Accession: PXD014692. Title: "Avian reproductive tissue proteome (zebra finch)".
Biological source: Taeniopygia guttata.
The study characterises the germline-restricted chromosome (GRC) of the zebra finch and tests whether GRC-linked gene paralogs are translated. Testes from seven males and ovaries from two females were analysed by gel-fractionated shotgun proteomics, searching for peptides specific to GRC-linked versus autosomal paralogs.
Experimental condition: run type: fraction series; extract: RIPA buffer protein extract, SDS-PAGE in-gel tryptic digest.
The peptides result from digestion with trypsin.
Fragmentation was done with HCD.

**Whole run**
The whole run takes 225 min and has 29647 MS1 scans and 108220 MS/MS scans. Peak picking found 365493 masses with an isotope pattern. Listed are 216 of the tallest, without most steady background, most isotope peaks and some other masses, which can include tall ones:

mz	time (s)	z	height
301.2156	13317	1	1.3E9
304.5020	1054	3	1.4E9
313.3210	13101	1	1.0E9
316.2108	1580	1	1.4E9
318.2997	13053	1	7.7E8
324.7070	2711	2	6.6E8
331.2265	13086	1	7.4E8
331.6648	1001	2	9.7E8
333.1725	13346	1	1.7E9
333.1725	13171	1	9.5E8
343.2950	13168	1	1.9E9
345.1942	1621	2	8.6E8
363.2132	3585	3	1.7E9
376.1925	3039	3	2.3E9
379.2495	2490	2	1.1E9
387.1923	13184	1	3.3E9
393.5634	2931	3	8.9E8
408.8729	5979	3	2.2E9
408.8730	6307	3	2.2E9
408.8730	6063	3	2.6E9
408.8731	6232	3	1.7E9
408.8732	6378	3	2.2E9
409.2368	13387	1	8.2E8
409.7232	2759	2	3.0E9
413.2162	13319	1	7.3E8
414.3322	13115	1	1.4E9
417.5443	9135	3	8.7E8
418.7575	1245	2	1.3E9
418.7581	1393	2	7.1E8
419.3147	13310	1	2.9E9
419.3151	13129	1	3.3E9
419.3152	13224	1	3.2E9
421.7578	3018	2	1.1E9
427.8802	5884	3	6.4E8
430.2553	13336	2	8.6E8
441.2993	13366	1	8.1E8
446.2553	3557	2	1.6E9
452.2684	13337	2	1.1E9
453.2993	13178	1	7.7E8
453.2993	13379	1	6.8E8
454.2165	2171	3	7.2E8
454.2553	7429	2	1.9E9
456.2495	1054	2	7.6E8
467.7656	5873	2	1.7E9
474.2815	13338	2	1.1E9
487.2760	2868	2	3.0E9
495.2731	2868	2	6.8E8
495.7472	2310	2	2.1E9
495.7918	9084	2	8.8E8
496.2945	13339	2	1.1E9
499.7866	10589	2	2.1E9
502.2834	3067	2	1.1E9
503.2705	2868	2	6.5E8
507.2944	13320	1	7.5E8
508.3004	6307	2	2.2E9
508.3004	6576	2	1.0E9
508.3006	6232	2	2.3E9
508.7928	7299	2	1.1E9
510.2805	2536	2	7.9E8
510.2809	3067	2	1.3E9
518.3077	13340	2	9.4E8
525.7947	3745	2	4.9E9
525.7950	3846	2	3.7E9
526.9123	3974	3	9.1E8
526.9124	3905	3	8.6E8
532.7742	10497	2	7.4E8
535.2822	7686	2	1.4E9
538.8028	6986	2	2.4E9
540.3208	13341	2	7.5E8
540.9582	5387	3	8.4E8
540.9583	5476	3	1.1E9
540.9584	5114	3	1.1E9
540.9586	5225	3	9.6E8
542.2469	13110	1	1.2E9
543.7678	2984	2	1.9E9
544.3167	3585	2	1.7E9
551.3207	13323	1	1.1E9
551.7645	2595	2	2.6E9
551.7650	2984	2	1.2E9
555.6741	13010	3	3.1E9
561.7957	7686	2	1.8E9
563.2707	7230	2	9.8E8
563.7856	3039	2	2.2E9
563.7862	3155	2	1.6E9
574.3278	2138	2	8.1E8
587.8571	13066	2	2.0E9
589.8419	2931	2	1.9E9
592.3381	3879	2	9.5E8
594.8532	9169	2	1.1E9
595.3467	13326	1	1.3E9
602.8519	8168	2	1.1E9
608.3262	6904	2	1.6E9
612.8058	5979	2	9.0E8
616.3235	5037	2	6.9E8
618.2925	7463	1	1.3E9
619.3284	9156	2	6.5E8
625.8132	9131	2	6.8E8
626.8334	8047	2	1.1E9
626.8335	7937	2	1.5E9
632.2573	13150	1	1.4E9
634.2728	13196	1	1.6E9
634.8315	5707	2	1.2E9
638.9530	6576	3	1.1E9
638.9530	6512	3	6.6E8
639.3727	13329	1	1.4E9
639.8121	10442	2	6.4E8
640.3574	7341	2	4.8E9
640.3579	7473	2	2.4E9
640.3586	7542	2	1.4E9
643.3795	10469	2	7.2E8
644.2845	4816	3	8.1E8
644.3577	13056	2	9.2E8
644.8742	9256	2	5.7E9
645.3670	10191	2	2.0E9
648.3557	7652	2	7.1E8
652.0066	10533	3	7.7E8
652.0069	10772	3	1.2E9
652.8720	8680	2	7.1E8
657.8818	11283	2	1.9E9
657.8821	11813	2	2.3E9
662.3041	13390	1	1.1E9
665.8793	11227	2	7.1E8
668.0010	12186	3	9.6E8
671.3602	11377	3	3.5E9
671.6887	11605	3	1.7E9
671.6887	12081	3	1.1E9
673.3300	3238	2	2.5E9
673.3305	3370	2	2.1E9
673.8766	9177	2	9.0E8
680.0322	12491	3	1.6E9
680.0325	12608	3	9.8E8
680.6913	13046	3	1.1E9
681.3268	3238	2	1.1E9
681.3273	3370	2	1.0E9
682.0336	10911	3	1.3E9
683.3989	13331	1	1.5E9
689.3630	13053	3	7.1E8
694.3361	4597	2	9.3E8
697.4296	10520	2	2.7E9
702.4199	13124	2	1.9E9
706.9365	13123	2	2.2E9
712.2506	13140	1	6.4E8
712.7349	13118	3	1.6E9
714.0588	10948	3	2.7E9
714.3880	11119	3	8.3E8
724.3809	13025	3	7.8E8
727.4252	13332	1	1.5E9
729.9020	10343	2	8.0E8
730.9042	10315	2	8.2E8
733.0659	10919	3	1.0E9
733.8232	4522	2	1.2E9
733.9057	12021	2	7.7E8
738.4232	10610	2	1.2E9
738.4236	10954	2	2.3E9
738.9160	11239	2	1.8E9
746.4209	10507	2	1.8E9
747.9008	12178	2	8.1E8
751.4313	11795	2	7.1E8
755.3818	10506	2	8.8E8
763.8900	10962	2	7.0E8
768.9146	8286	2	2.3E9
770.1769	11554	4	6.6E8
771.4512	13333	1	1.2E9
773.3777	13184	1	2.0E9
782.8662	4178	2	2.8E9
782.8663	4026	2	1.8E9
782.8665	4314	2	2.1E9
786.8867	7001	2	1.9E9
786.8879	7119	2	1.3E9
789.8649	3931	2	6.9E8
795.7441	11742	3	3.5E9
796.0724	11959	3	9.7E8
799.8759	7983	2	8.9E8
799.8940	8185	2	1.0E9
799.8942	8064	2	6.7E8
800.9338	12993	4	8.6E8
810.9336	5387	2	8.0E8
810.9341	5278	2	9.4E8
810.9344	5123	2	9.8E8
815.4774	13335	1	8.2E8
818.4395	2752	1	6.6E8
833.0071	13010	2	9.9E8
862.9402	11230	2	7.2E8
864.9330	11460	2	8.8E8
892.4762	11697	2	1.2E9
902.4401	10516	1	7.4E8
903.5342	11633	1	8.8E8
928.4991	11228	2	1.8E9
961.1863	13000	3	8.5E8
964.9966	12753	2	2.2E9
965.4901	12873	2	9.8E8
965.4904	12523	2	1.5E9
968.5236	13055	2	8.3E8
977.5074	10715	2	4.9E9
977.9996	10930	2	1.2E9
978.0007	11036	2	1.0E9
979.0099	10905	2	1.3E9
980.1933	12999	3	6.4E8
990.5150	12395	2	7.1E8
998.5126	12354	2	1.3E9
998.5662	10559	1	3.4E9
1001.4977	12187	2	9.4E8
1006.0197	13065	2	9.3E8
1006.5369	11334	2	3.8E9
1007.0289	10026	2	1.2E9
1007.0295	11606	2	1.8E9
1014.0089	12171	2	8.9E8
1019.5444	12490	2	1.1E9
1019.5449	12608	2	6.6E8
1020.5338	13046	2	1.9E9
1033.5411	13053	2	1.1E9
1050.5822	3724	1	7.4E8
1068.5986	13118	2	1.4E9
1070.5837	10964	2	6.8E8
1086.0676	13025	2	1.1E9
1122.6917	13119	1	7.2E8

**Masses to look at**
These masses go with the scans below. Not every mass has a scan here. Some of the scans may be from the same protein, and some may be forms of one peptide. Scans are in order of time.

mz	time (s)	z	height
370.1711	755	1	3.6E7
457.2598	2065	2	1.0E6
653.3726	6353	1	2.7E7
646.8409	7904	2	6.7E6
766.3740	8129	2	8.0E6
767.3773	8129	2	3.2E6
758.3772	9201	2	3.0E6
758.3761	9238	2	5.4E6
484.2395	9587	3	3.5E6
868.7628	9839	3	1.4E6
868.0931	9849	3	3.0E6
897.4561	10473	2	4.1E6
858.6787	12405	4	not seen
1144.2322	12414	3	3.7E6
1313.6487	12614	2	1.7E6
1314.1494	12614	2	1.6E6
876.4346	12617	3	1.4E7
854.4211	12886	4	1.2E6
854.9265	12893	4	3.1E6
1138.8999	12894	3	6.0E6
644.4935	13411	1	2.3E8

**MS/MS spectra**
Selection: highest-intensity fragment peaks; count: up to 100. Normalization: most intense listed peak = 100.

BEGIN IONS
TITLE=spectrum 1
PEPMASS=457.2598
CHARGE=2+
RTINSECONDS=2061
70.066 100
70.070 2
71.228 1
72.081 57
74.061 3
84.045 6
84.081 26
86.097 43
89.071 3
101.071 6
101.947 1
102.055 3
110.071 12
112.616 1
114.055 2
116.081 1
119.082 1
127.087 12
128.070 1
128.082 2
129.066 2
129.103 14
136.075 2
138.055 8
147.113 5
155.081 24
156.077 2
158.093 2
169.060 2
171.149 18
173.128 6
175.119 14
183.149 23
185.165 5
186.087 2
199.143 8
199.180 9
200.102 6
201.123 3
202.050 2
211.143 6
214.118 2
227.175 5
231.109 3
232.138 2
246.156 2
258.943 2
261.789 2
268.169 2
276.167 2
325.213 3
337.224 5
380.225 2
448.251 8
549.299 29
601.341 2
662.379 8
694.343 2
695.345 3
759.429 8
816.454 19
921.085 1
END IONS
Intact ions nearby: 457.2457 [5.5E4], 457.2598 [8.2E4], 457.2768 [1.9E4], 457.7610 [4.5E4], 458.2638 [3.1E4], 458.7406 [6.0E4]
Assignment: PGPITATTR [very high, 99%]
Source protein: LEM domain-containing protein 2 (LEMD2, H0YU81)
Annotation:
70.07 immonium P
74.06 immonium T
86.10 immonium L/I
127.09 a2
155.08 b2
158.09 y1-NH3
175.12 y1
183.15 internal PI-CO
211.14 internal PI
276.17 y2
380.23 y7(2+)
448.25 y4
549.30 y5
662.38 y6
759.43 y7
816.45 y8

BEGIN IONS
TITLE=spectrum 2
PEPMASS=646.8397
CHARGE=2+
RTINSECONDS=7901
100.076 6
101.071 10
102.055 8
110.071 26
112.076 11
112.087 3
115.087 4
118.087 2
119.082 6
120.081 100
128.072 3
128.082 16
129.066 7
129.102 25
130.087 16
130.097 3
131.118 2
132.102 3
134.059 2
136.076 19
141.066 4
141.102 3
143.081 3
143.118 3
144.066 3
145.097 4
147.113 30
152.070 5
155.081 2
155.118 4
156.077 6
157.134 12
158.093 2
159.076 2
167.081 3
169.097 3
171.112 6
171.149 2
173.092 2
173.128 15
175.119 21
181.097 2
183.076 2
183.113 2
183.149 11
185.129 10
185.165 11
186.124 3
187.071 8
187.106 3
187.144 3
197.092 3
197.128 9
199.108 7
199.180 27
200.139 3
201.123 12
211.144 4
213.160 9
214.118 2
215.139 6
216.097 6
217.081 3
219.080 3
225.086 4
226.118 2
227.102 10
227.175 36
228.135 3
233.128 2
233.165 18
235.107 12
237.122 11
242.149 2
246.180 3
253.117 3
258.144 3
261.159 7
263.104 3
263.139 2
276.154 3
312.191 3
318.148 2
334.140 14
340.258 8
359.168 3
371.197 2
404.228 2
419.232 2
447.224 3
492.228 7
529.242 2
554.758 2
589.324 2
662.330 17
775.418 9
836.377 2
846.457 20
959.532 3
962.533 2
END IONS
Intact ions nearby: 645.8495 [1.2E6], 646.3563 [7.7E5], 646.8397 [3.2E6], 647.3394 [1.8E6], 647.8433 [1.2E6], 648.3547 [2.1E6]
Assignment: ADFIALGLSEEK [very high, 99%]
Source protein: COMM domain containing 7 (COMMD7, A0A674HE73)
Annotation:
102.06 immonium E
120.08 immonium F
129.10 y1-H2O
130.09 y1-NH3
147.11 y1
159.08 a2
187.07 b2
242.15 internal ALG
258.14 y2-H2O
276.15 y2
334.14 b3
447.22 b4
492.23 y4
662.33 y6
775.42 y7
846.46 y8
959.53 y9

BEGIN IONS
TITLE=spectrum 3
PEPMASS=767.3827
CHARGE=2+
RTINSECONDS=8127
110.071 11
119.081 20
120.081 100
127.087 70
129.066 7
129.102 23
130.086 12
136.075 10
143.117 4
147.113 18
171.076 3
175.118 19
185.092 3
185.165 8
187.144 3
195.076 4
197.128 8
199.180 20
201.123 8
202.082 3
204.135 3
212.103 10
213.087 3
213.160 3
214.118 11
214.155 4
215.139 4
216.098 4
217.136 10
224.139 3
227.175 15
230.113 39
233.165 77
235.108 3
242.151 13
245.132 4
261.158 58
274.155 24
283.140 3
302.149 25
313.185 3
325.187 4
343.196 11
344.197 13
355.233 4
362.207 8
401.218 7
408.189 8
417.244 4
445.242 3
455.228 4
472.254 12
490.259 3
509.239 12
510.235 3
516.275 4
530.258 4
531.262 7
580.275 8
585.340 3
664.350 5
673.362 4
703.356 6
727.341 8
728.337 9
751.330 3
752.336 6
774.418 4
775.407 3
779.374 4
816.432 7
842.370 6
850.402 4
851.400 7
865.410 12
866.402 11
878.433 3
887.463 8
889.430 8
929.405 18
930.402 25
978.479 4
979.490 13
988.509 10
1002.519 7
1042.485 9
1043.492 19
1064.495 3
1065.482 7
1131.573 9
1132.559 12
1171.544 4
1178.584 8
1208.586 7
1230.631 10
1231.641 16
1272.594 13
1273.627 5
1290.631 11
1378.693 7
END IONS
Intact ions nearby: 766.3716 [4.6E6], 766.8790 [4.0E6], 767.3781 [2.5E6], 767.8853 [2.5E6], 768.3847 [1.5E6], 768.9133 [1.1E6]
Assignment: FLTQLSDFATM[+15.9949]NK picked at isotope +2 [high, 95%]
Source protein: COMM domain containing 7 (COMMD7, A0A674HE73)
Annotation:
120.08 immonium F
129.10 y1-H2O
130.09 y1-NH3
147.11 y1
233.17 a2
261.16 b2
325.19 internal LTQ-H2O
343.20 internal LTQ
344.20 b3-H2O
362.21 b3
408.19 y3
445.24 y4-CH4SO
472.25 b4-H2O
490.26 b4
509.24 y4
516.28 y5-CH4SO
580.28 y5
585.34 b5-H2O
673.36 b6-NH3
727.34 y6
728.34 y6 isotope
842.37 y7
929.41 y8
930.40 y8 isotope
1042.49 y9
1043.49 y9 isotope

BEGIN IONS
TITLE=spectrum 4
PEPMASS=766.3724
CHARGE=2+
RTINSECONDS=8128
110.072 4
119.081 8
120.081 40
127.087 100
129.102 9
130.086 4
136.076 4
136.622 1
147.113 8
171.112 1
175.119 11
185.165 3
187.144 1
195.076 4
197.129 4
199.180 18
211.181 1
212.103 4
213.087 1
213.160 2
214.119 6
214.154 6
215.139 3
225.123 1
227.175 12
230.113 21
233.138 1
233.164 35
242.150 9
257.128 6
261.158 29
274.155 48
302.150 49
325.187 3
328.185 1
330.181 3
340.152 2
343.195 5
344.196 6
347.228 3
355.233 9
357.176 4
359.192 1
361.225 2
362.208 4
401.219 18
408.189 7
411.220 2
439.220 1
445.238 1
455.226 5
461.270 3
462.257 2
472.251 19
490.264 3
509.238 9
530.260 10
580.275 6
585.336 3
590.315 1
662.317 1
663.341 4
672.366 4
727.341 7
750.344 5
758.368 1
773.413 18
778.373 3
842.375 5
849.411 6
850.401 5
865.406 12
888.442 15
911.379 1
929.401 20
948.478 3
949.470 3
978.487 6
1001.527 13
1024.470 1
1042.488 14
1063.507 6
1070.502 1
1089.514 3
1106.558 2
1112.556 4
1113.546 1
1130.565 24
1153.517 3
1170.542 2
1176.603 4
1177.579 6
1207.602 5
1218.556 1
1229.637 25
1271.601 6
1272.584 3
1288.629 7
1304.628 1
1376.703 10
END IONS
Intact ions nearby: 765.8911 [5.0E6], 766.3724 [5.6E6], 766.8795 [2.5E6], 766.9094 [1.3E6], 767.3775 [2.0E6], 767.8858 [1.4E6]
Assignment: FLTQLSDFATM[+15.9949]NK [high, 90%]
Source protein: COMM domain containing 7 (COMMD7, A0A674HE73)
Annotation:
120.08 immonium F
129.10 y1-H2O
130.09 y1-NH3
147.11 y1
233.16 a2
261.16 b2
325.19 internal LTQ-H2O
343.20 internal LTQ
344.20 b3-H2O
362.21 b3
408.19 y3
445.24 y4-CH4SO
472.25 b4-H2O
490.26 b4
509.24 y4
580.28 y5
585.34 b5-H2O
663.34 y6-CH4SO
672.37 b6-H2O
727.34 y6
778.37 y7-CH4SO
842.38 y7
865.41 y8-CH4SO
911.38 y8-H2O
929.40 y8
978.49 y9-CH4SO
1024.47 y9-H2O
1042.49 y9
1106.56 b10-H2O
1153.52 y10-NH3
1170.54 y10
1207.60 b11-CH4SO
1271.60 b11
Another precursor seems to contribute: LLQLDVVC[+57.0215]ENSIK (2+, m/z 765.92): b2 227.18, y3 347.23, b3 355.23, y4 461.27, y5 590.32, y6 750.34, y7 849.41, y8 948.48, y9 1063.51

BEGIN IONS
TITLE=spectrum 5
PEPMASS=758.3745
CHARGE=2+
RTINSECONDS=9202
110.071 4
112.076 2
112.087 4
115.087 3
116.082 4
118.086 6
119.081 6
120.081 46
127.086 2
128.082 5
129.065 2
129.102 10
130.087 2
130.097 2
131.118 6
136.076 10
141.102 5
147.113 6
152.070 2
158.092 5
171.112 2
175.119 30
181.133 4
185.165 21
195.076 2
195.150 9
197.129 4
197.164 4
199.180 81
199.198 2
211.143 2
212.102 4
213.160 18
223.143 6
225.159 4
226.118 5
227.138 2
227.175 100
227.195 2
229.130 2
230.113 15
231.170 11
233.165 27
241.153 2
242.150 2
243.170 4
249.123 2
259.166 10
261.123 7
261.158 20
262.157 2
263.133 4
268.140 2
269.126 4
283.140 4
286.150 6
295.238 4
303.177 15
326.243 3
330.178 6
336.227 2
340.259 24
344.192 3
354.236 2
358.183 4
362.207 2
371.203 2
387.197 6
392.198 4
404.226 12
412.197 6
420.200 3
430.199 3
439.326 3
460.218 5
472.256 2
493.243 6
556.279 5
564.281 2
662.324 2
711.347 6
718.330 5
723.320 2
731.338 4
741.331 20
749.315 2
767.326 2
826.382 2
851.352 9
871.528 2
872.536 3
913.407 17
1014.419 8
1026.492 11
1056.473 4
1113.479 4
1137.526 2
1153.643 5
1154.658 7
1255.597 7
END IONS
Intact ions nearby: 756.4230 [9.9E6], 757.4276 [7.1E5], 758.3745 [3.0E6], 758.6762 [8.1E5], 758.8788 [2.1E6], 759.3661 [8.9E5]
Against scan 4, the neutral mass is about 16.00 Da lighter. Recurring here: scan 4's b2, b3 and y1. Moved by the same mass: that scan's b11 to 1255.60, y3 to 392.20, y4 to 493.24, y5 to 564.28, y6 to 711.35.
Assignment: FLTQLSDFATMNK [high, 90%]
Source protein: COMM domain containing 7 (COMMD7, A0A674HE73)
Annotation:
120.08 immonium F
129.10 y1-H2O
130.09 y1-NH3
147.11 y1
233.17 a2
261.16 b2
344.19 b3-H2O
362.21 b3
392.20 y3
472.26 b4-H2O
493.24 y4
564.28 y5
711.35 y6
826.38 y7
913.41 y8
1026.49 y9
1137.53 y10-NH3
1255.60 b11

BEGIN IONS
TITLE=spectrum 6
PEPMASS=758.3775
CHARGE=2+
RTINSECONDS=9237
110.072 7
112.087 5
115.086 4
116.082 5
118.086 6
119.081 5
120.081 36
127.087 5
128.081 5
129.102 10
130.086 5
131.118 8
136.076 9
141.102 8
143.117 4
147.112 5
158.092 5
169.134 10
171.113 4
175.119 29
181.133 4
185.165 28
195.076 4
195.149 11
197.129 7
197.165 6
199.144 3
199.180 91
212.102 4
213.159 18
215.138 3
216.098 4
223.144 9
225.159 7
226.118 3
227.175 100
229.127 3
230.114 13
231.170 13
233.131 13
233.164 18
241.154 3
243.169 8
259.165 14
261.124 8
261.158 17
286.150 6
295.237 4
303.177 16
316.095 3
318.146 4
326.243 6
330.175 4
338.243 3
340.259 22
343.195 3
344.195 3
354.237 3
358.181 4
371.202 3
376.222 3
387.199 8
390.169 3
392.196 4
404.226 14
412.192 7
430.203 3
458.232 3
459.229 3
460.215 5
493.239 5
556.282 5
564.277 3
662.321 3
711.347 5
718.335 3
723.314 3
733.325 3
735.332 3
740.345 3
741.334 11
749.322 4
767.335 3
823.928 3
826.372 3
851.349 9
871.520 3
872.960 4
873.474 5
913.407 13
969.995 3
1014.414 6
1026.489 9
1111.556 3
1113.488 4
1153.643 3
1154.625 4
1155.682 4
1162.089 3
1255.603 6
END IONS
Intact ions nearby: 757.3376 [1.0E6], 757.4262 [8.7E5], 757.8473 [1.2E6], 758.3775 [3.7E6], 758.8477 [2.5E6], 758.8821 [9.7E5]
The same precursor as scan 5. The peaks in common include that scan's y1, y3, y4, y5, y6, y7, y8 and y9.
Assignment: FLTQLSDFATMNK [very high, 99%]
Source protein: COMM domain containing 7 (COMMD7, A0A674HE73)
Annotation:
120.08 immonium F
129.10 y1-H2O
130.09 y1-NH3
147.11 y1
233.16 a2
261.16 b2
344.20 b3-H2O
392.20 y3
493.24 y4
564.28 y5
711.35 y6
826.37 y7
913.41 y8
1026.49 y9
1255.60 b11

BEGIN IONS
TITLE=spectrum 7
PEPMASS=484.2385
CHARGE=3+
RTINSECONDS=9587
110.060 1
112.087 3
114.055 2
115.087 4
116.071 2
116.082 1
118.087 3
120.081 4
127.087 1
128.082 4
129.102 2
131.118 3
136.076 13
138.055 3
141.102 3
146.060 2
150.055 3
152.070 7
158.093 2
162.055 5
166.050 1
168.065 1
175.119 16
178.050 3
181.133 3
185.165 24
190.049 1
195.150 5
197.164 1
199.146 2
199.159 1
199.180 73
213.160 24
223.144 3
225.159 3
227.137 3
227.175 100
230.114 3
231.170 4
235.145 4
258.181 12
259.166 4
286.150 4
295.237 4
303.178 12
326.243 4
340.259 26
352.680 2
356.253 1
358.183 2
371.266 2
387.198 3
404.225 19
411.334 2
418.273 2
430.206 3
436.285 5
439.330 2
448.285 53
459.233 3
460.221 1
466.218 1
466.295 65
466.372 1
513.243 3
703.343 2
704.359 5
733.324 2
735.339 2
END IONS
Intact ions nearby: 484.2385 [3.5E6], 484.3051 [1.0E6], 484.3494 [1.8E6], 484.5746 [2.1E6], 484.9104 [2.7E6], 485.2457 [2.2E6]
Assignment: KTNDSQAWNTAGR picked at isotope +2 [moderate, 70%]
Source protein: COMM domain containing 7 (COMMD7, A0A674HE73), if the peptide is right
Annotation:
112.09 immonium R-NH3
158.09 y1-NH3
175.12 y1
230.11 b4(2+)
286.15 y3-NH3
303.18 y3
352.68 y6(2+)
387.20 y4-NH3
404.23 y4
466.22 b8(2+)

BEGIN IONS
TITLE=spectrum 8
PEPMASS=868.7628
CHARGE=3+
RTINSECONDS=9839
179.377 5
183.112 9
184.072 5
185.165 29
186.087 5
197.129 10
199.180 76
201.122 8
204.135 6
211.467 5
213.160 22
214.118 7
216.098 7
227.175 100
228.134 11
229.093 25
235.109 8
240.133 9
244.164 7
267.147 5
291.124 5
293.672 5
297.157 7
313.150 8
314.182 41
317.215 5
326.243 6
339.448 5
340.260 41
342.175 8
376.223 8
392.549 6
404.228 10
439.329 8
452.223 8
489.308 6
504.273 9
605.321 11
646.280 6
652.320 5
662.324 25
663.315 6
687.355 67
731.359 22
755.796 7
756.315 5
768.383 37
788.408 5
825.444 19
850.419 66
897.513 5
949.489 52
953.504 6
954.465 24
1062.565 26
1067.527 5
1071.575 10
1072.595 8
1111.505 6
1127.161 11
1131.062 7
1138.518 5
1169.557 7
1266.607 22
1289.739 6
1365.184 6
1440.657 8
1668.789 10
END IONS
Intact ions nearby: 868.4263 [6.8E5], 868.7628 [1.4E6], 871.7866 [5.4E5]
Assignment: GGGGLGASLAGHGGLSSPSQWYTSIER picked at isotope +2 [high, 90%]
Source protein: LEM domain-containing protein 2 (LEMD2, H0YU81)
Annotation:
229.09 b4
314.18 a5
342.18 b5
452.22 b7-H2O
504.27 y4
605.32 y5
768.38 y6
954.47 y7
1131.06 y22(2+)
1169.56 y9
1266.61 y10
1440.66 y12

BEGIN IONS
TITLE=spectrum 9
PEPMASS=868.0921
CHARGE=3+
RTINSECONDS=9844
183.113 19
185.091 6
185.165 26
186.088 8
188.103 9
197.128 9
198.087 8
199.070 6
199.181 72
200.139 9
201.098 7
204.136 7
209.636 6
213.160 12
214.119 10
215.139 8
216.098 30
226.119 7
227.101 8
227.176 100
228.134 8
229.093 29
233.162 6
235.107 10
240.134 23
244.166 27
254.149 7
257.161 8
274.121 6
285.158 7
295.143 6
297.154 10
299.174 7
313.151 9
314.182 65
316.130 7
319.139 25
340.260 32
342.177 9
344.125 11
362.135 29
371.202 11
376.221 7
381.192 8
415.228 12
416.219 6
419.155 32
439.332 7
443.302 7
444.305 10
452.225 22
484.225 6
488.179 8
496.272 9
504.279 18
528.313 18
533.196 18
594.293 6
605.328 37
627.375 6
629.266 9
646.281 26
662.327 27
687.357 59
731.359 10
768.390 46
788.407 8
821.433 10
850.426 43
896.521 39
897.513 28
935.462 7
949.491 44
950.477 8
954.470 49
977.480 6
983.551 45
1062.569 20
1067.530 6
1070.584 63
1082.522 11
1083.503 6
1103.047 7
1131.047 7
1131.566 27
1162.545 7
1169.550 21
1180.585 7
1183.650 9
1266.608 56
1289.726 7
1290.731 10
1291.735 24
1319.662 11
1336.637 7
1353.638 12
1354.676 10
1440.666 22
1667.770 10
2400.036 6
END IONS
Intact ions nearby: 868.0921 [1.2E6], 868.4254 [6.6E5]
Assignment: GGGGLGASLAGHGGLSSPSQWYTSIER [high, 90%]
Source protein: LEM domain-containing protein 2 (LEMD2, H0YU81)
Annotation:
198.09 internal GAS-H2O
201.10 a4
216.10 internal GAS
228.13 internal GGL
229.09 b4
313.15 internal PSQ
314.18 a5
342.18 b5
381.19 b6-H2O
452.23 b7-H2O
504.28 y4
605.33 y5
768.39 y6
935.46 b12
954.47 y7
1082.52 y8
1131.05 y22(2+)
1169.55 y9
1266.61 y10
1336.64 b17
1353.64 y11
1440.67 y12
1667.77 y15

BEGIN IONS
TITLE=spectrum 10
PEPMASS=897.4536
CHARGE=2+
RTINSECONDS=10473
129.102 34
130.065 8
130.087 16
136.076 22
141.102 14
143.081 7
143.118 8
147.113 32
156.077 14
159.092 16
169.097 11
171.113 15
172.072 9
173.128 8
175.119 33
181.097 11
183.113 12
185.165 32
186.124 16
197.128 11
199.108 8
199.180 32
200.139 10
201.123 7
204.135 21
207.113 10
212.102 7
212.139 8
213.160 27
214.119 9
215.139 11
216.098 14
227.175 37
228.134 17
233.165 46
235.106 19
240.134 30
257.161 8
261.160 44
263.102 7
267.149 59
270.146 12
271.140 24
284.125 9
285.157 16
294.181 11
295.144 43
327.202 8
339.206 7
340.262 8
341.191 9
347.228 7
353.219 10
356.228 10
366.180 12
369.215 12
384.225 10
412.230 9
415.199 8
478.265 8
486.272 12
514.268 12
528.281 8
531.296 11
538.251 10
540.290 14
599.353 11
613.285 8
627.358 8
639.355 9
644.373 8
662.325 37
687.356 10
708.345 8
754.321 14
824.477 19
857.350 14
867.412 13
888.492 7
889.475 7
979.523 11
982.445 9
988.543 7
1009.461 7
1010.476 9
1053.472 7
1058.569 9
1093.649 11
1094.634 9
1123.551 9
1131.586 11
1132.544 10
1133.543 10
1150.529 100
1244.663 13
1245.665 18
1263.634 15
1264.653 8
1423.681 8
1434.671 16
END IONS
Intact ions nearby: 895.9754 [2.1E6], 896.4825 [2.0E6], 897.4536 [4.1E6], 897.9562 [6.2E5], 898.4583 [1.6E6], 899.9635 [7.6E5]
Assignment: LFVGNLPADITDEDFK [very high, 99%]
Source protein: Splicing factor proline and glutamine rich (SFPQ, H0YU18)
Annotation:
129.10 y1-H2O
130.09 y1-NH3
147.11 y1
233.17 a2
261.16 b2
271.14 internal VGN
284.13 internal PAD
285.16 internal GNL
294.18 y2
384.23 internal VGNL
514.27 b5-NH3
531.30 b5
538.25 y4
613.29 internal PADITD
627.36 b6-NH3
644.37 b6
754.32 y6
867.41 y7
982.45 y8
1053.47 y9
1150.53 y10
1434.67 y13

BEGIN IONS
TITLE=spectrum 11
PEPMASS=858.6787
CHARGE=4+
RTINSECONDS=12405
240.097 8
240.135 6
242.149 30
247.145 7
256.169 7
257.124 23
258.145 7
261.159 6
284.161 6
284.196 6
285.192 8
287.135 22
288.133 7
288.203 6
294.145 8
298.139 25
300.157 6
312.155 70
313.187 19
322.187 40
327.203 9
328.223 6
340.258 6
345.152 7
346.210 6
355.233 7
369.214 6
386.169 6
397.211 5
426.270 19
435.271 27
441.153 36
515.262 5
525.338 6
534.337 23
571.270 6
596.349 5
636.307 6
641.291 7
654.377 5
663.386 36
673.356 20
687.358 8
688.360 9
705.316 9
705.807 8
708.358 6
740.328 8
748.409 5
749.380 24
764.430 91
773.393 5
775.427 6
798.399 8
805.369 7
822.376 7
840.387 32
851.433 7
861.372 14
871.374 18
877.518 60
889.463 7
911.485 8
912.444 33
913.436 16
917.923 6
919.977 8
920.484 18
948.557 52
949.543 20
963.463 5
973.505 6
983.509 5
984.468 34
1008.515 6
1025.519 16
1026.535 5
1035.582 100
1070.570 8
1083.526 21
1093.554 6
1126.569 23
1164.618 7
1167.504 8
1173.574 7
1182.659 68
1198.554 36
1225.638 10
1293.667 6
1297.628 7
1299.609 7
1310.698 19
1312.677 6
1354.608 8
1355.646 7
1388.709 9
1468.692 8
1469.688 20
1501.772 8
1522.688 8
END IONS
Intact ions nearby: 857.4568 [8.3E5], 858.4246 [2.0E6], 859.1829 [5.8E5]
Assignment: DPVPEAVSGDM[+15.9949]HN[+0.9840]LNQLSAQQFSALTEVLFR picked at isotope +1 [low, 55%]; else DPVPEAVSGDM[+15.9949]HNLN[+0.9840]QLSAQQFSALTEVLFR picked at isotope +1 [very low, 15%]; else DPVPEAVSGDM[+15.9949]HNLNQLSAQQFSALTEVLFR picked at isotope +2 [very low, 15%]; else DPVPEAVSGDM[+15.9949]HNLNQ[+0.9840]LSAQQFSALTEVLFR picked at isotope +1 [very low, 5%]
The 1 Da shift has two readings: isotope or deamidation.
Source protein: COMM domain containing 7 (COMMD7, A0A674HE73)
Annotation under the best match:
240.14 internal AVS-H2O
242.15 internal QL
257.12 internal QQ
258.15 internal AVS
261.16 internal LF
284.16 a3
287.14 internal SAQ
294.15 b3-H2O
298.14 internal PEA
300.16 internal EAV
312.16 b3
322.19 y2
397.21 internal VPEA
435.27 y3
534.34 y4
663.39 y5
708.36 b7
740.33 b14(2+)
764.43 y6
861.37 b16(2+)
877.52 y7
917.92 b17(2+)
948.56 y8
1035.58 y9
1182.66 y10
1198.55 b22(2+)
1293.67 y11-NH3
1310.70 y11

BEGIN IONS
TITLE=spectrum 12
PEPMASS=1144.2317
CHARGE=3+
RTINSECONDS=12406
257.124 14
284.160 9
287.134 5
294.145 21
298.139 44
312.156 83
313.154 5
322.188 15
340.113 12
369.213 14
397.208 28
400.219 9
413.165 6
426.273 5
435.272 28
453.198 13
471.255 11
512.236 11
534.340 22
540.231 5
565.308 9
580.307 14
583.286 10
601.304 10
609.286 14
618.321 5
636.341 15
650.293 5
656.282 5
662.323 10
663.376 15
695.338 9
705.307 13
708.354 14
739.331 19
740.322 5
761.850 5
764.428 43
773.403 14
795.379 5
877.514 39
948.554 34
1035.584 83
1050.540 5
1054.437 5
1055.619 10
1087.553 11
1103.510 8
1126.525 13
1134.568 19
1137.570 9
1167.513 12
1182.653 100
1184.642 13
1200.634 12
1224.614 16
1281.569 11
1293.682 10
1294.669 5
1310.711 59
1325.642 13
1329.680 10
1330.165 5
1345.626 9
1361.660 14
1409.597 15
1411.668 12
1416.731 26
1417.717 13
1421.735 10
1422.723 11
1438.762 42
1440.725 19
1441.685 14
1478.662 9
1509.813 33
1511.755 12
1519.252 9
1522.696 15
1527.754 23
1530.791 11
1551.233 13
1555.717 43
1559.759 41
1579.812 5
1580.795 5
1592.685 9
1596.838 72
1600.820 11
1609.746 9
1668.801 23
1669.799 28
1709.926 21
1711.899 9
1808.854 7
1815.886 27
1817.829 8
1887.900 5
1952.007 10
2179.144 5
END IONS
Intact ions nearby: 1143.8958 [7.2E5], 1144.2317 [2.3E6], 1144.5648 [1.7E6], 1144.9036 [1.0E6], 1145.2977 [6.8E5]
Assignment: DPVPEAVSGDM[+15.9949]HNLNQLSAQQFSALTEVLFR picked at isotope +1 [high, 90%]; else DPVPEAVSGDMH[+15.9949]NLNQLSAQQFSALTEVLFR picked at isotope +1 [very low, 5%]
Localization is not certain.
Source protein: COMM domain containing 7 (COMMD7, A0A674HE73)
Annotation under the best match:
257.12 internal QQ
284.16 a3
287.13 internal SAQ
294.15 b3-H2O
298.14 internal PEA
312.16 b3
322.19 y2
397.21 internal VPEA
400.22 internal QLSA
435.27 y3
534.34 y4
609.29 b6
663.38 y5
708.35 b7
764.43 y6
795.38 b8
877.51 y7
948.55 y8
1035.58 y9
1182.65 y10
1293.68 y11-NH3
1310.71 y11
1361.66 y24(2+)
1421.74 y12-NH3
1438.76 y12
1478.66 b14
1509.81 y13
1551.23 y28-NH3(2+)
1559.76 y28(2+)
1579.81 y14-NH3
1592.69 b15
1596.84 y14
1709.93 y15
1952.01 y17
2179.14 y19

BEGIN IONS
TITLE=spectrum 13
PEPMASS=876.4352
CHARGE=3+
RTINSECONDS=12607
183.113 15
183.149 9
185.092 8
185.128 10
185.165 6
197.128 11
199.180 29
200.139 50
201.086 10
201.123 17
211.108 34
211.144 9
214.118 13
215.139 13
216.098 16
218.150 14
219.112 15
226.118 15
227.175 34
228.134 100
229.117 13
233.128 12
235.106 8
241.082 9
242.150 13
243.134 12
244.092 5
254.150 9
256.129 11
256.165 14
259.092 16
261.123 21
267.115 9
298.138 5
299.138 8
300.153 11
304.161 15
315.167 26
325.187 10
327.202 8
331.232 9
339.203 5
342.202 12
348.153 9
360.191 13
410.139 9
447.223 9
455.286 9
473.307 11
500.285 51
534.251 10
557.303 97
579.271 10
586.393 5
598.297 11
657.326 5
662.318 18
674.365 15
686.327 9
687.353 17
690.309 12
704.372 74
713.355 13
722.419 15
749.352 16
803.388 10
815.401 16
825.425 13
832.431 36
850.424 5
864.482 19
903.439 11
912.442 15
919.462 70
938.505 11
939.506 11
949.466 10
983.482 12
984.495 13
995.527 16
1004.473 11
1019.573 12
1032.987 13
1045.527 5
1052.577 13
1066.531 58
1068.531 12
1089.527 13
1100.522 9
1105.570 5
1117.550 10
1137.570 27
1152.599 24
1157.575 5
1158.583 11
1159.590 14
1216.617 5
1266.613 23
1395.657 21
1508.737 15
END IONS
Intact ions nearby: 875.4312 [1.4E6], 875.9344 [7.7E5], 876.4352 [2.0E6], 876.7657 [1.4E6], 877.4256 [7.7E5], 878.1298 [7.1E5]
Assignment: NLSPYVSNELLEEAFSQFGPVER picked at isotope +2 [very high, 99%]
Source protein: Splicing factor proline and glutamine rich (SFPQ, H0YU18)
Annotation:
183.11 internal LS-H2O
185.09 internal SP
197.13 internal PV
199.18 internal LL-CO
200.14 a2
201.09 internal EA
201.12 internal LS
211.11 b2-NH3
215.14 internal EL-CO
216.10 internal SQ
219.11 internal AF
227.18 internal LL
228.13 b2
229.12 internal VE
233.13 internal PY-CO
235.11 internal FS
241.08 internal EE-H2O
243.13 internal EL
244.09 internal NE
254.15 internal GPV
259.09 internal EE
261.12 internal PY
298.14 b3-NH3
304.16 y2
315.17 b3
348.15 internal SPY
360.19 internal PYV
447.22 internal SPYV
500.29 y4
557.30 y5
657.33 b6-NH3
687.35 y6-NH3
690.31 internal PYVSNE
704.37 y6
815.40 y7-NH3
832.43 y7
919.46 y8
1004.47 b9
1066.53 y9
1100.52 b10-NH3
1117.55 b10
1137.57 y10
1266.61 y11
1395.66 y12
1508.74 y13

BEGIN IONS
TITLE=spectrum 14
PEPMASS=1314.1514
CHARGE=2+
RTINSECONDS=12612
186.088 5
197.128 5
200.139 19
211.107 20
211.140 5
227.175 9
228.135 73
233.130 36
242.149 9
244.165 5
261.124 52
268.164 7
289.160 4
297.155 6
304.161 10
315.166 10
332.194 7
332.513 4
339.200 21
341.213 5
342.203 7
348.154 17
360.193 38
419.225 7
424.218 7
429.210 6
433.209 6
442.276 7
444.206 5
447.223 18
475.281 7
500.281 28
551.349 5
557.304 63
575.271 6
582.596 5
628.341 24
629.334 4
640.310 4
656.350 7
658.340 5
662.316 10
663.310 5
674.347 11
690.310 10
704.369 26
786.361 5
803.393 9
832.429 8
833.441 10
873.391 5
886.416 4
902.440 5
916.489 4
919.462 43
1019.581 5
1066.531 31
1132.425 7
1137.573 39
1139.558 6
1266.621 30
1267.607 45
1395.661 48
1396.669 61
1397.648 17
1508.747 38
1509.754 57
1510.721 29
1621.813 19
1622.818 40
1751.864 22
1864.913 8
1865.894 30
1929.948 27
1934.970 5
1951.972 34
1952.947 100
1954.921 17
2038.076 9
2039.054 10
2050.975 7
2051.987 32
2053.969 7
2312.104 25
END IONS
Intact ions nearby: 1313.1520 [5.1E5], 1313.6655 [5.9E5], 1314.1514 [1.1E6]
Assignment: NLSPYVSN[+0.9840]ELLEEAFSQFGPVER picked at isotope +1 [high, 90%]
Source protein: Splicing factor proline and glutamine rich (SFPQ, H0YU18)
Annotation:
197.13 internal PV
200.14 a2
211.11 b2-NH3
227.18 internal LL
228.14 b2
233.13 internal PY-CO
261.12 internal PY
297.16 b3-H2O
304.16 y2
315.17 b3
348.15 internal SPY
360.19 internal PYV
447.22 internal SPYV
500.28 y4
557.30 y5
656.35 b6-H2O
674.35 b6
704.37 y6
832.43 y7
902.44 y8-NH3
919.46 y8
1066.53 y9
1137.57 y10
1266.62 y11
1395.66 y12
1396.67 y12 isotope
1508.75 y13
1509.75 y13 isotope
1621.81 y14
1622.82 y14 isotope
1865.89 y16
1952.95 y17
2051.99 y18
2312.10 y20

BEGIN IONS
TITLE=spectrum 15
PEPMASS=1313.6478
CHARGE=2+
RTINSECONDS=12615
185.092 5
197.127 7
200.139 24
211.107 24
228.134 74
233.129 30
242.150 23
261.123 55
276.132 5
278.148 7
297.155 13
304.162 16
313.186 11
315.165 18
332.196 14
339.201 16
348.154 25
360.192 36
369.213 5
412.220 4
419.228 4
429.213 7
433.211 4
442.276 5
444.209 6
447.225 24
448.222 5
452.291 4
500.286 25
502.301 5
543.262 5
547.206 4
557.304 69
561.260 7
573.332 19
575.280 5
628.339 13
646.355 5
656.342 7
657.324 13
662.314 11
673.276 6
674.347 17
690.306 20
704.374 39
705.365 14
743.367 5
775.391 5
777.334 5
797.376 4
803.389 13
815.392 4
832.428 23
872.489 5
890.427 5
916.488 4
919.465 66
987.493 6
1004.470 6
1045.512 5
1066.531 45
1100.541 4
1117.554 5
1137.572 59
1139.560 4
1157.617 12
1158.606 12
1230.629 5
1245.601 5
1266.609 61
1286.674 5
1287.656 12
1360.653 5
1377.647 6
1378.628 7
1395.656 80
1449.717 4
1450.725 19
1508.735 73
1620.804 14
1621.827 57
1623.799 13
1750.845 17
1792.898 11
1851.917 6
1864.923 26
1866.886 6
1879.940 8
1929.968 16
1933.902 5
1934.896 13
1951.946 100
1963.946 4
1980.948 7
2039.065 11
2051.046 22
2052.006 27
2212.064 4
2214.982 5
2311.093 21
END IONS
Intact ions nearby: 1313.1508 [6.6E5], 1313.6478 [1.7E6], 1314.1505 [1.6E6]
Assignment: NLSPYVSNELLEEAFSQFGPVER picked at isotope +1 [very high, 99%]
Source protein: Splicing factor proline and glutamine rich (SFPQ, H0YU18)
Annotation:
185.09 internal SP
197.13 internal PV
200.14 a2
211.11 b2-NH3
228.13 b2
233.13 internal PY-CO
261.12 internal PY
276.13 internal QF
297.16 b3-H2O
304.16 y2
315.17 b3
348.15 internal SPY
360.19 internal PYV
412.22 b4
444.21 internal SNEL
447.23 internal SPYV
500.29 y4
557.30 y5
575.28 b5
646.36 a6
656.34 b6-H2O
657.32 b6-NH3
674.35 b6
690.31 internal PYVSNE
704.37 y6
743.37 b7-H2O
815.39 y7-NH3
832.43 y7
919.47 y8
1004.47 b9
1066.53 y9
1100.54 b10-NH3
1117.55 b10
1137.57 y10
1230.63 b11
1266.61 y11
1377.65 y12-H2O
1378.63 y12-NH3
1395.66 y12
1508.74 y13
1621.83 y14
1750.85 y15
1864.92 y16
1933.90 y17-H2O
1934.90 y17-NH3
1951.95 y17
2311.09 y20

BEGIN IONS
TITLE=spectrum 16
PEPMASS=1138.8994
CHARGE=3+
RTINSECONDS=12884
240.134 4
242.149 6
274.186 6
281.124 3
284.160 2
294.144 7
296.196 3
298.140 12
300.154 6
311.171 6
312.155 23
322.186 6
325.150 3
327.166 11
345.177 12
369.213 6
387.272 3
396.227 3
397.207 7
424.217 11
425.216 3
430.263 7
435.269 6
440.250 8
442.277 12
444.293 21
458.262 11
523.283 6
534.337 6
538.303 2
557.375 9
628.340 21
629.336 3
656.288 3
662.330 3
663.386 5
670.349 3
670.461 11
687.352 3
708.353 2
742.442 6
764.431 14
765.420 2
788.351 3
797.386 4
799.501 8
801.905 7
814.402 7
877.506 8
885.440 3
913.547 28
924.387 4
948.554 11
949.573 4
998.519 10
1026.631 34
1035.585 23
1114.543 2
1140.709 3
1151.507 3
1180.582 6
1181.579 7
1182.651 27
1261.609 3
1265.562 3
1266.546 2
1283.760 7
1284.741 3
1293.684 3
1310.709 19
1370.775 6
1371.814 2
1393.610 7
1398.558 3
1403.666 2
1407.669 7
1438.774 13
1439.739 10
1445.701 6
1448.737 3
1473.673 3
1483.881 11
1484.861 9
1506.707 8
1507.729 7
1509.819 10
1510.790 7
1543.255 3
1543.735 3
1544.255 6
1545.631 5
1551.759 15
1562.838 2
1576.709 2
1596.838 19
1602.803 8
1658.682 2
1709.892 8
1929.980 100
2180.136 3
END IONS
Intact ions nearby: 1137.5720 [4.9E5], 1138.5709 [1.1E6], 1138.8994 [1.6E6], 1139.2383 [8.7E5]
Assignment: DPVPEAVSGDMHNLNQLSAQQFSALTEVLFR picked at isotope +1 [very high, 98%]
Source protein: COMM domain containing 7 (COMMD7, A0A674HE73)
Annotation:
284.16 a3
294.14 b3-H2O
298.14 internal PEA
300.15 internal EAV
312.16 b3
322.19 y2
397.21 internal VPEA
430.26 y7-H2O(2+)
435.27 y3
534.34 y4
663.39 y5
708.35 b7
764.43 y6
877.51 y7
948.55 y8
1035.59 y9
1182.65 y10
1293.68 y11-NH3
1310.71 y11
1438.77 y12
1509.82 y13
1543.26 y28-NH3(2+)
1551.76 y28(2+)
1576.71 b15
1596.84 y14
1709.89 y15

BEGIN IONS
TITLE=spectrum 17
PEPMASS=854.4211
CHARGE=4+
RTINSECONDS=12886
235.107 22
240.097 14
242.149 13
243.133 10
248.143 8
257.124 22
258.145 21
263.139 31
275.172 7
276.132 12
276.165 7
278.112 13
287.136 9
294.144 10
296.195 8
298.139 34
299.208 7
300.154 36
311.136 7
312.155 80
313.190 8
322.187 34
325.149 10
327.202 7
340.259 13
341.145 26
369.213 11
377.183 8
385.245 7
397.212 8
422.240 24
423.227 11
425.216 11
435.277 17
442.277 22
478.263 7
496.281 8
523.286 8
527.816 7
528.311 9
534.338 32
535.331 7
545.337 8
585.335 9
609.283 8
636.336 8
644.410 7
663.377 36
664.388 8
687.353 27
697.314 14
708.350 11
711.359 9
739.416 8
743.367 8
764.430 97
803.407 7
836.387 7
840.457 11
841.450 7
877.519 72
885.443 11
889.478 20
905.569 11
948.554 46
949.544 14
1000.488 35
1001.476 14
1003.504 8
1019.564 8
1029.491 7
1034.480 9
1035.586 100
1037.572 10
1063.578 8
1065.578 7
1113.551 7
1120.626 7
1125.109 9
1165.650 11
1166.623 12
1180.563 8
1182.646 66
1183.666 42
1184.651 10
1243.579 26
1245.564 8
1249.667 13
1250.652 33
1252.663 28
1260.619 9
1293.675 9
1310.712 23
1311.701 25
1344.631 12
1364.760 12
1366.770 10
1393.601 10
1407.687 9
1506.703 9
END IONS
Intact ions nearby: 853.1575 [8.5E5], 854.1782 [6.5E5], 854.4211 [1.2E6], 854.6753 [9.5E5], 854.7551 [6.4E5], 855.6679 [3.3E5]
Assignment: DPVPEAVSGDMHNLN[+0.9840]QLSAQQFSALTEVLFR [very low, 35%]; else DPVPEAVSGDMHN[+0.9840]LNQLSAQQFSALTEVLFR [very low, 30%]; else DPVPEAVSGDMHNLNQLSAQQFSALTEVLFR picked at isotope +1 [very low, 10%]; else DPVPEAVSGDMHNLNQ[+0.9840]LSAQQFSALTEVLFR [very low, 5%]
The 1 Da shift has two readings: isotope or deamidation.
Source protein: COMM domain containing 7 (COMMD7, A0A674HE73), if the peptide is right
Annotation under the best match:
258.15 internal AVS
287.14 internal SAQ
294.14 b3-H2O
298.14 internal PEA
300.15 internal EAV
312.16 b3
322.19 y2
423.23 internal PVPE
435.28 y3
534.34 y4
609.28 b6
663.38 y5
708.35 b7
764.43 y6
877.52 y7
948.55 y8
1035.59 y9
1182.65 y10
1293.68 y11-NH3
1310.71 y11

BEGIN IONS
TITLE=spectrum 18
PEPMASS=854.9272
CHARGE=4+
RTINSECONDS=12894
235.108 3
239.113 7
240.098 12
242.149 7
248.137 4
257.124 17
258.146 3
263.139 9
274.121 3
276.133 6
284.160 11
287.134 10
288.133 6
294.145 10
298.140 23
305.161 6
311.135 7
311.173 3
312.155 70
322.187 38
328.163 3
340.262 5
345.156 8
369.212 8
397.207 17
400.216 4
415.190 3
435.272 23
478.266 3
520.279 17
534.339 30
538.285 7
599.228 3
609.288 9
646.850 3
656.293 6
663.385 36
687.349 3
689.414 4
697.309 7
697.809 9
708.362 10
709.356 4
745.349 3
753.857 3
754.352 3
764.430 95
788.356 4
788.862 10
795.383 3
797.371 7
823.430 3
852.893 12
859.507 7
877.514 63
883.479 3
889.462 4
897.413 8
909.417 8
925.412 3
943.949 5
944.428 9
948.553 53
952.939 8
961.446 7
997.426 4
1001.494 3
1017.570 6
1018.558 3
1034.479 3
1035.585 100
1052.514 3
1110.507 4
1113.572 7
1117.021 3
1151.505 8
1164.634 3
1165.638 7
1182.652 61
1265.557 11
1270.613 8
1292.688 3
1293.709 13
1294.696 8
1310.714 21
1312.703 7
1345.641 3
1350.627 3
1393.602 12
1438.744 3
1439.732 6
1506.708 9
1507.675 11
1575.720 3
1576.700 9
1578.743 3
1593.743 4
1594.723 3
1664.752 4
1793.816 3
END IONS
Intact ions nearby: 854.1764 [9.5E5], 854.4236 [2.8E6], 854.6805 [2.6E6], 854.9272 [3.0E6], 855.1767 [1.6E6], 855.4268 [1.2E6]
Assignment: DPVPEAVSGDMHNLNQLSAQQFSALTEVLFR picked at isotope +3 [high, 95%]; else DPVPEAVSGDMHNLNQLSAQ[+0.9840]QFSALTEVLFR picked at isotope +2 [very low, 5%]
The 1 Da shift has two readings: isotope or deamidation.
Source protein: COMM domain containing 7 (COMMD7, A0A674HE73)
Annotation under the best match:
235.11 internal FS
242.15 internal QL
248.14 internal QF-CO
257.12 internal QQ
258.15 internal AVS
276.13 internal QF
284.16 a3
287.13 internal SAQ
294.15 b3-H2O
298.14 internal PEA
305.16 y2-NH3
312.16 b3
322.19 y2
328.16 internal AQQ
397.21 internal VPEA
400.22 internal QLSA
435.27 y3
534.34 y4
609.29 b6
646.85 y11-H2O(2+)
663.39 y5
708.36 b7
764.43 y6
788.86 b15(2+)
795.38 b8
852.89 b16(2+)
859.51 y7-H2O
877.51 y7
909.42 b17(2+)
943.95 b18-H2O(2+)
944.43 b18-NH3(2+)
948.55 y8
952.94 b18(2+)
1017.57 y9-H2O
1018.56 y9-NH3
1035.59 y9
1164.63 y10-H2O
1165.64 y10-NH3
1182.65 y10
1292.69 y11-H2O
1310.71 y11
1576.70 b15

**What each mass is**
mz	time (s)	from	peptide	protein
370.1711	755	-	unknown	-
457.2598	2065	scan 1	PGPITATTR	LEMD2
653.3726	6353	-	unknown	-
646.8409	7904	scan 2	ADFIALGLSEEK	COMMD7
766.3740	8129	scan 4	FLTQLSDFATM[+15.9949]NK	COMMD7
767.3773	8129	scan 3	FLTQLSDFATM[+15.9949]NK picked at isotope +2	COMMD7
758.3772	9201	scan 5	FLTQLSDFATMNK	COMMD7
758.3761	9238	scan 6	FLTQLSDFATMNK	COMMD7
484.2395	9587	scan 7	KTNDSQAWNTAGR picked at isotope +2 (uncertain)	COMMD7, if the peptide is right
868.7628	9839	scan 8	GGGGLGASLAGHGGLSSPSQWYTSIER picked at isotope +2	LEMD2
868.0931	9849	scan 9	GGGGLGASLAGHGGLSSPSQWYTSIER	LEMD2
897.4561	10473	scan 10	LFVGNLPADITDEDFK	SFPQ
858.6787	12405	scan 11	DPVPEAVSGDM[+15.9949]HN[+0.9840]LNQLSAQQFSALTEVLFR picked at isotope +1 (uncertain)	COMMD7
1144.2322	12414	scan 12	DPVPEAVSGDM[+15.9949]HNLNQLSAQQFSALTEVLFR picked at isotope +1 (site uncertain)	COMMD7
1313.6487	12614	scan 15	NLSPYVSNELLEEAFSQFGPVER picked at isotope +1	SFPQ
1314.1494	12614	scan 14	NLSPYVSN[+0.9840]ELLEEAFSQFGPVER picked at isotope +1	SFPQ
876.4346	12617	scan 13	NLSPYVSNELLEEAFSQFGPVER picked at isotope +2	SFPQ
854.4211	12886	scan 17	DPVPEAVSGDMHNLN[+0.9840]QLSAQQFSALTEVLFR (only a guess)	COMMD7, if the peptide is right
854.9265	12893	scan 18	DPVPEAVSGDMHNLNQLSAQQFSALTEVLFR picked at isotope +3	COMMD7
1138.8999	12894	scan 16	DPVPEAVSGDMHNLNQLSAQQFSALTEVLFR picked at isotope +1	COMMD7
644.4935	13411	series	likely a PEG-type polymer or detergent, one of a series with steps of C2H4O	-

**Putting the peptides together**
- Scans 1, 8 and 9: 2 peptides of LEM domain-containing protein 2 (LEMD2, H0YU81). These scans cover residues 47-55 and 185-211 of its 739 residues.
- Scans 2, 3, 4, 5, 6, 11, 12, 16 and 18: 3 peptides of COMM domain containing 7 (COMMD7, A0A674HE73). These scans cover residues 32-62, 73-85 and 199-210 of its 412 residues. Scans 7 and 17 may belong here too.
- Scans 10, 13, 14 and 15: 2 peptides of Splicing factor proline and glutamine rich (SFPQ, H0YU18). These scans cover residues 231-246 and 309-331 of its 639 residues.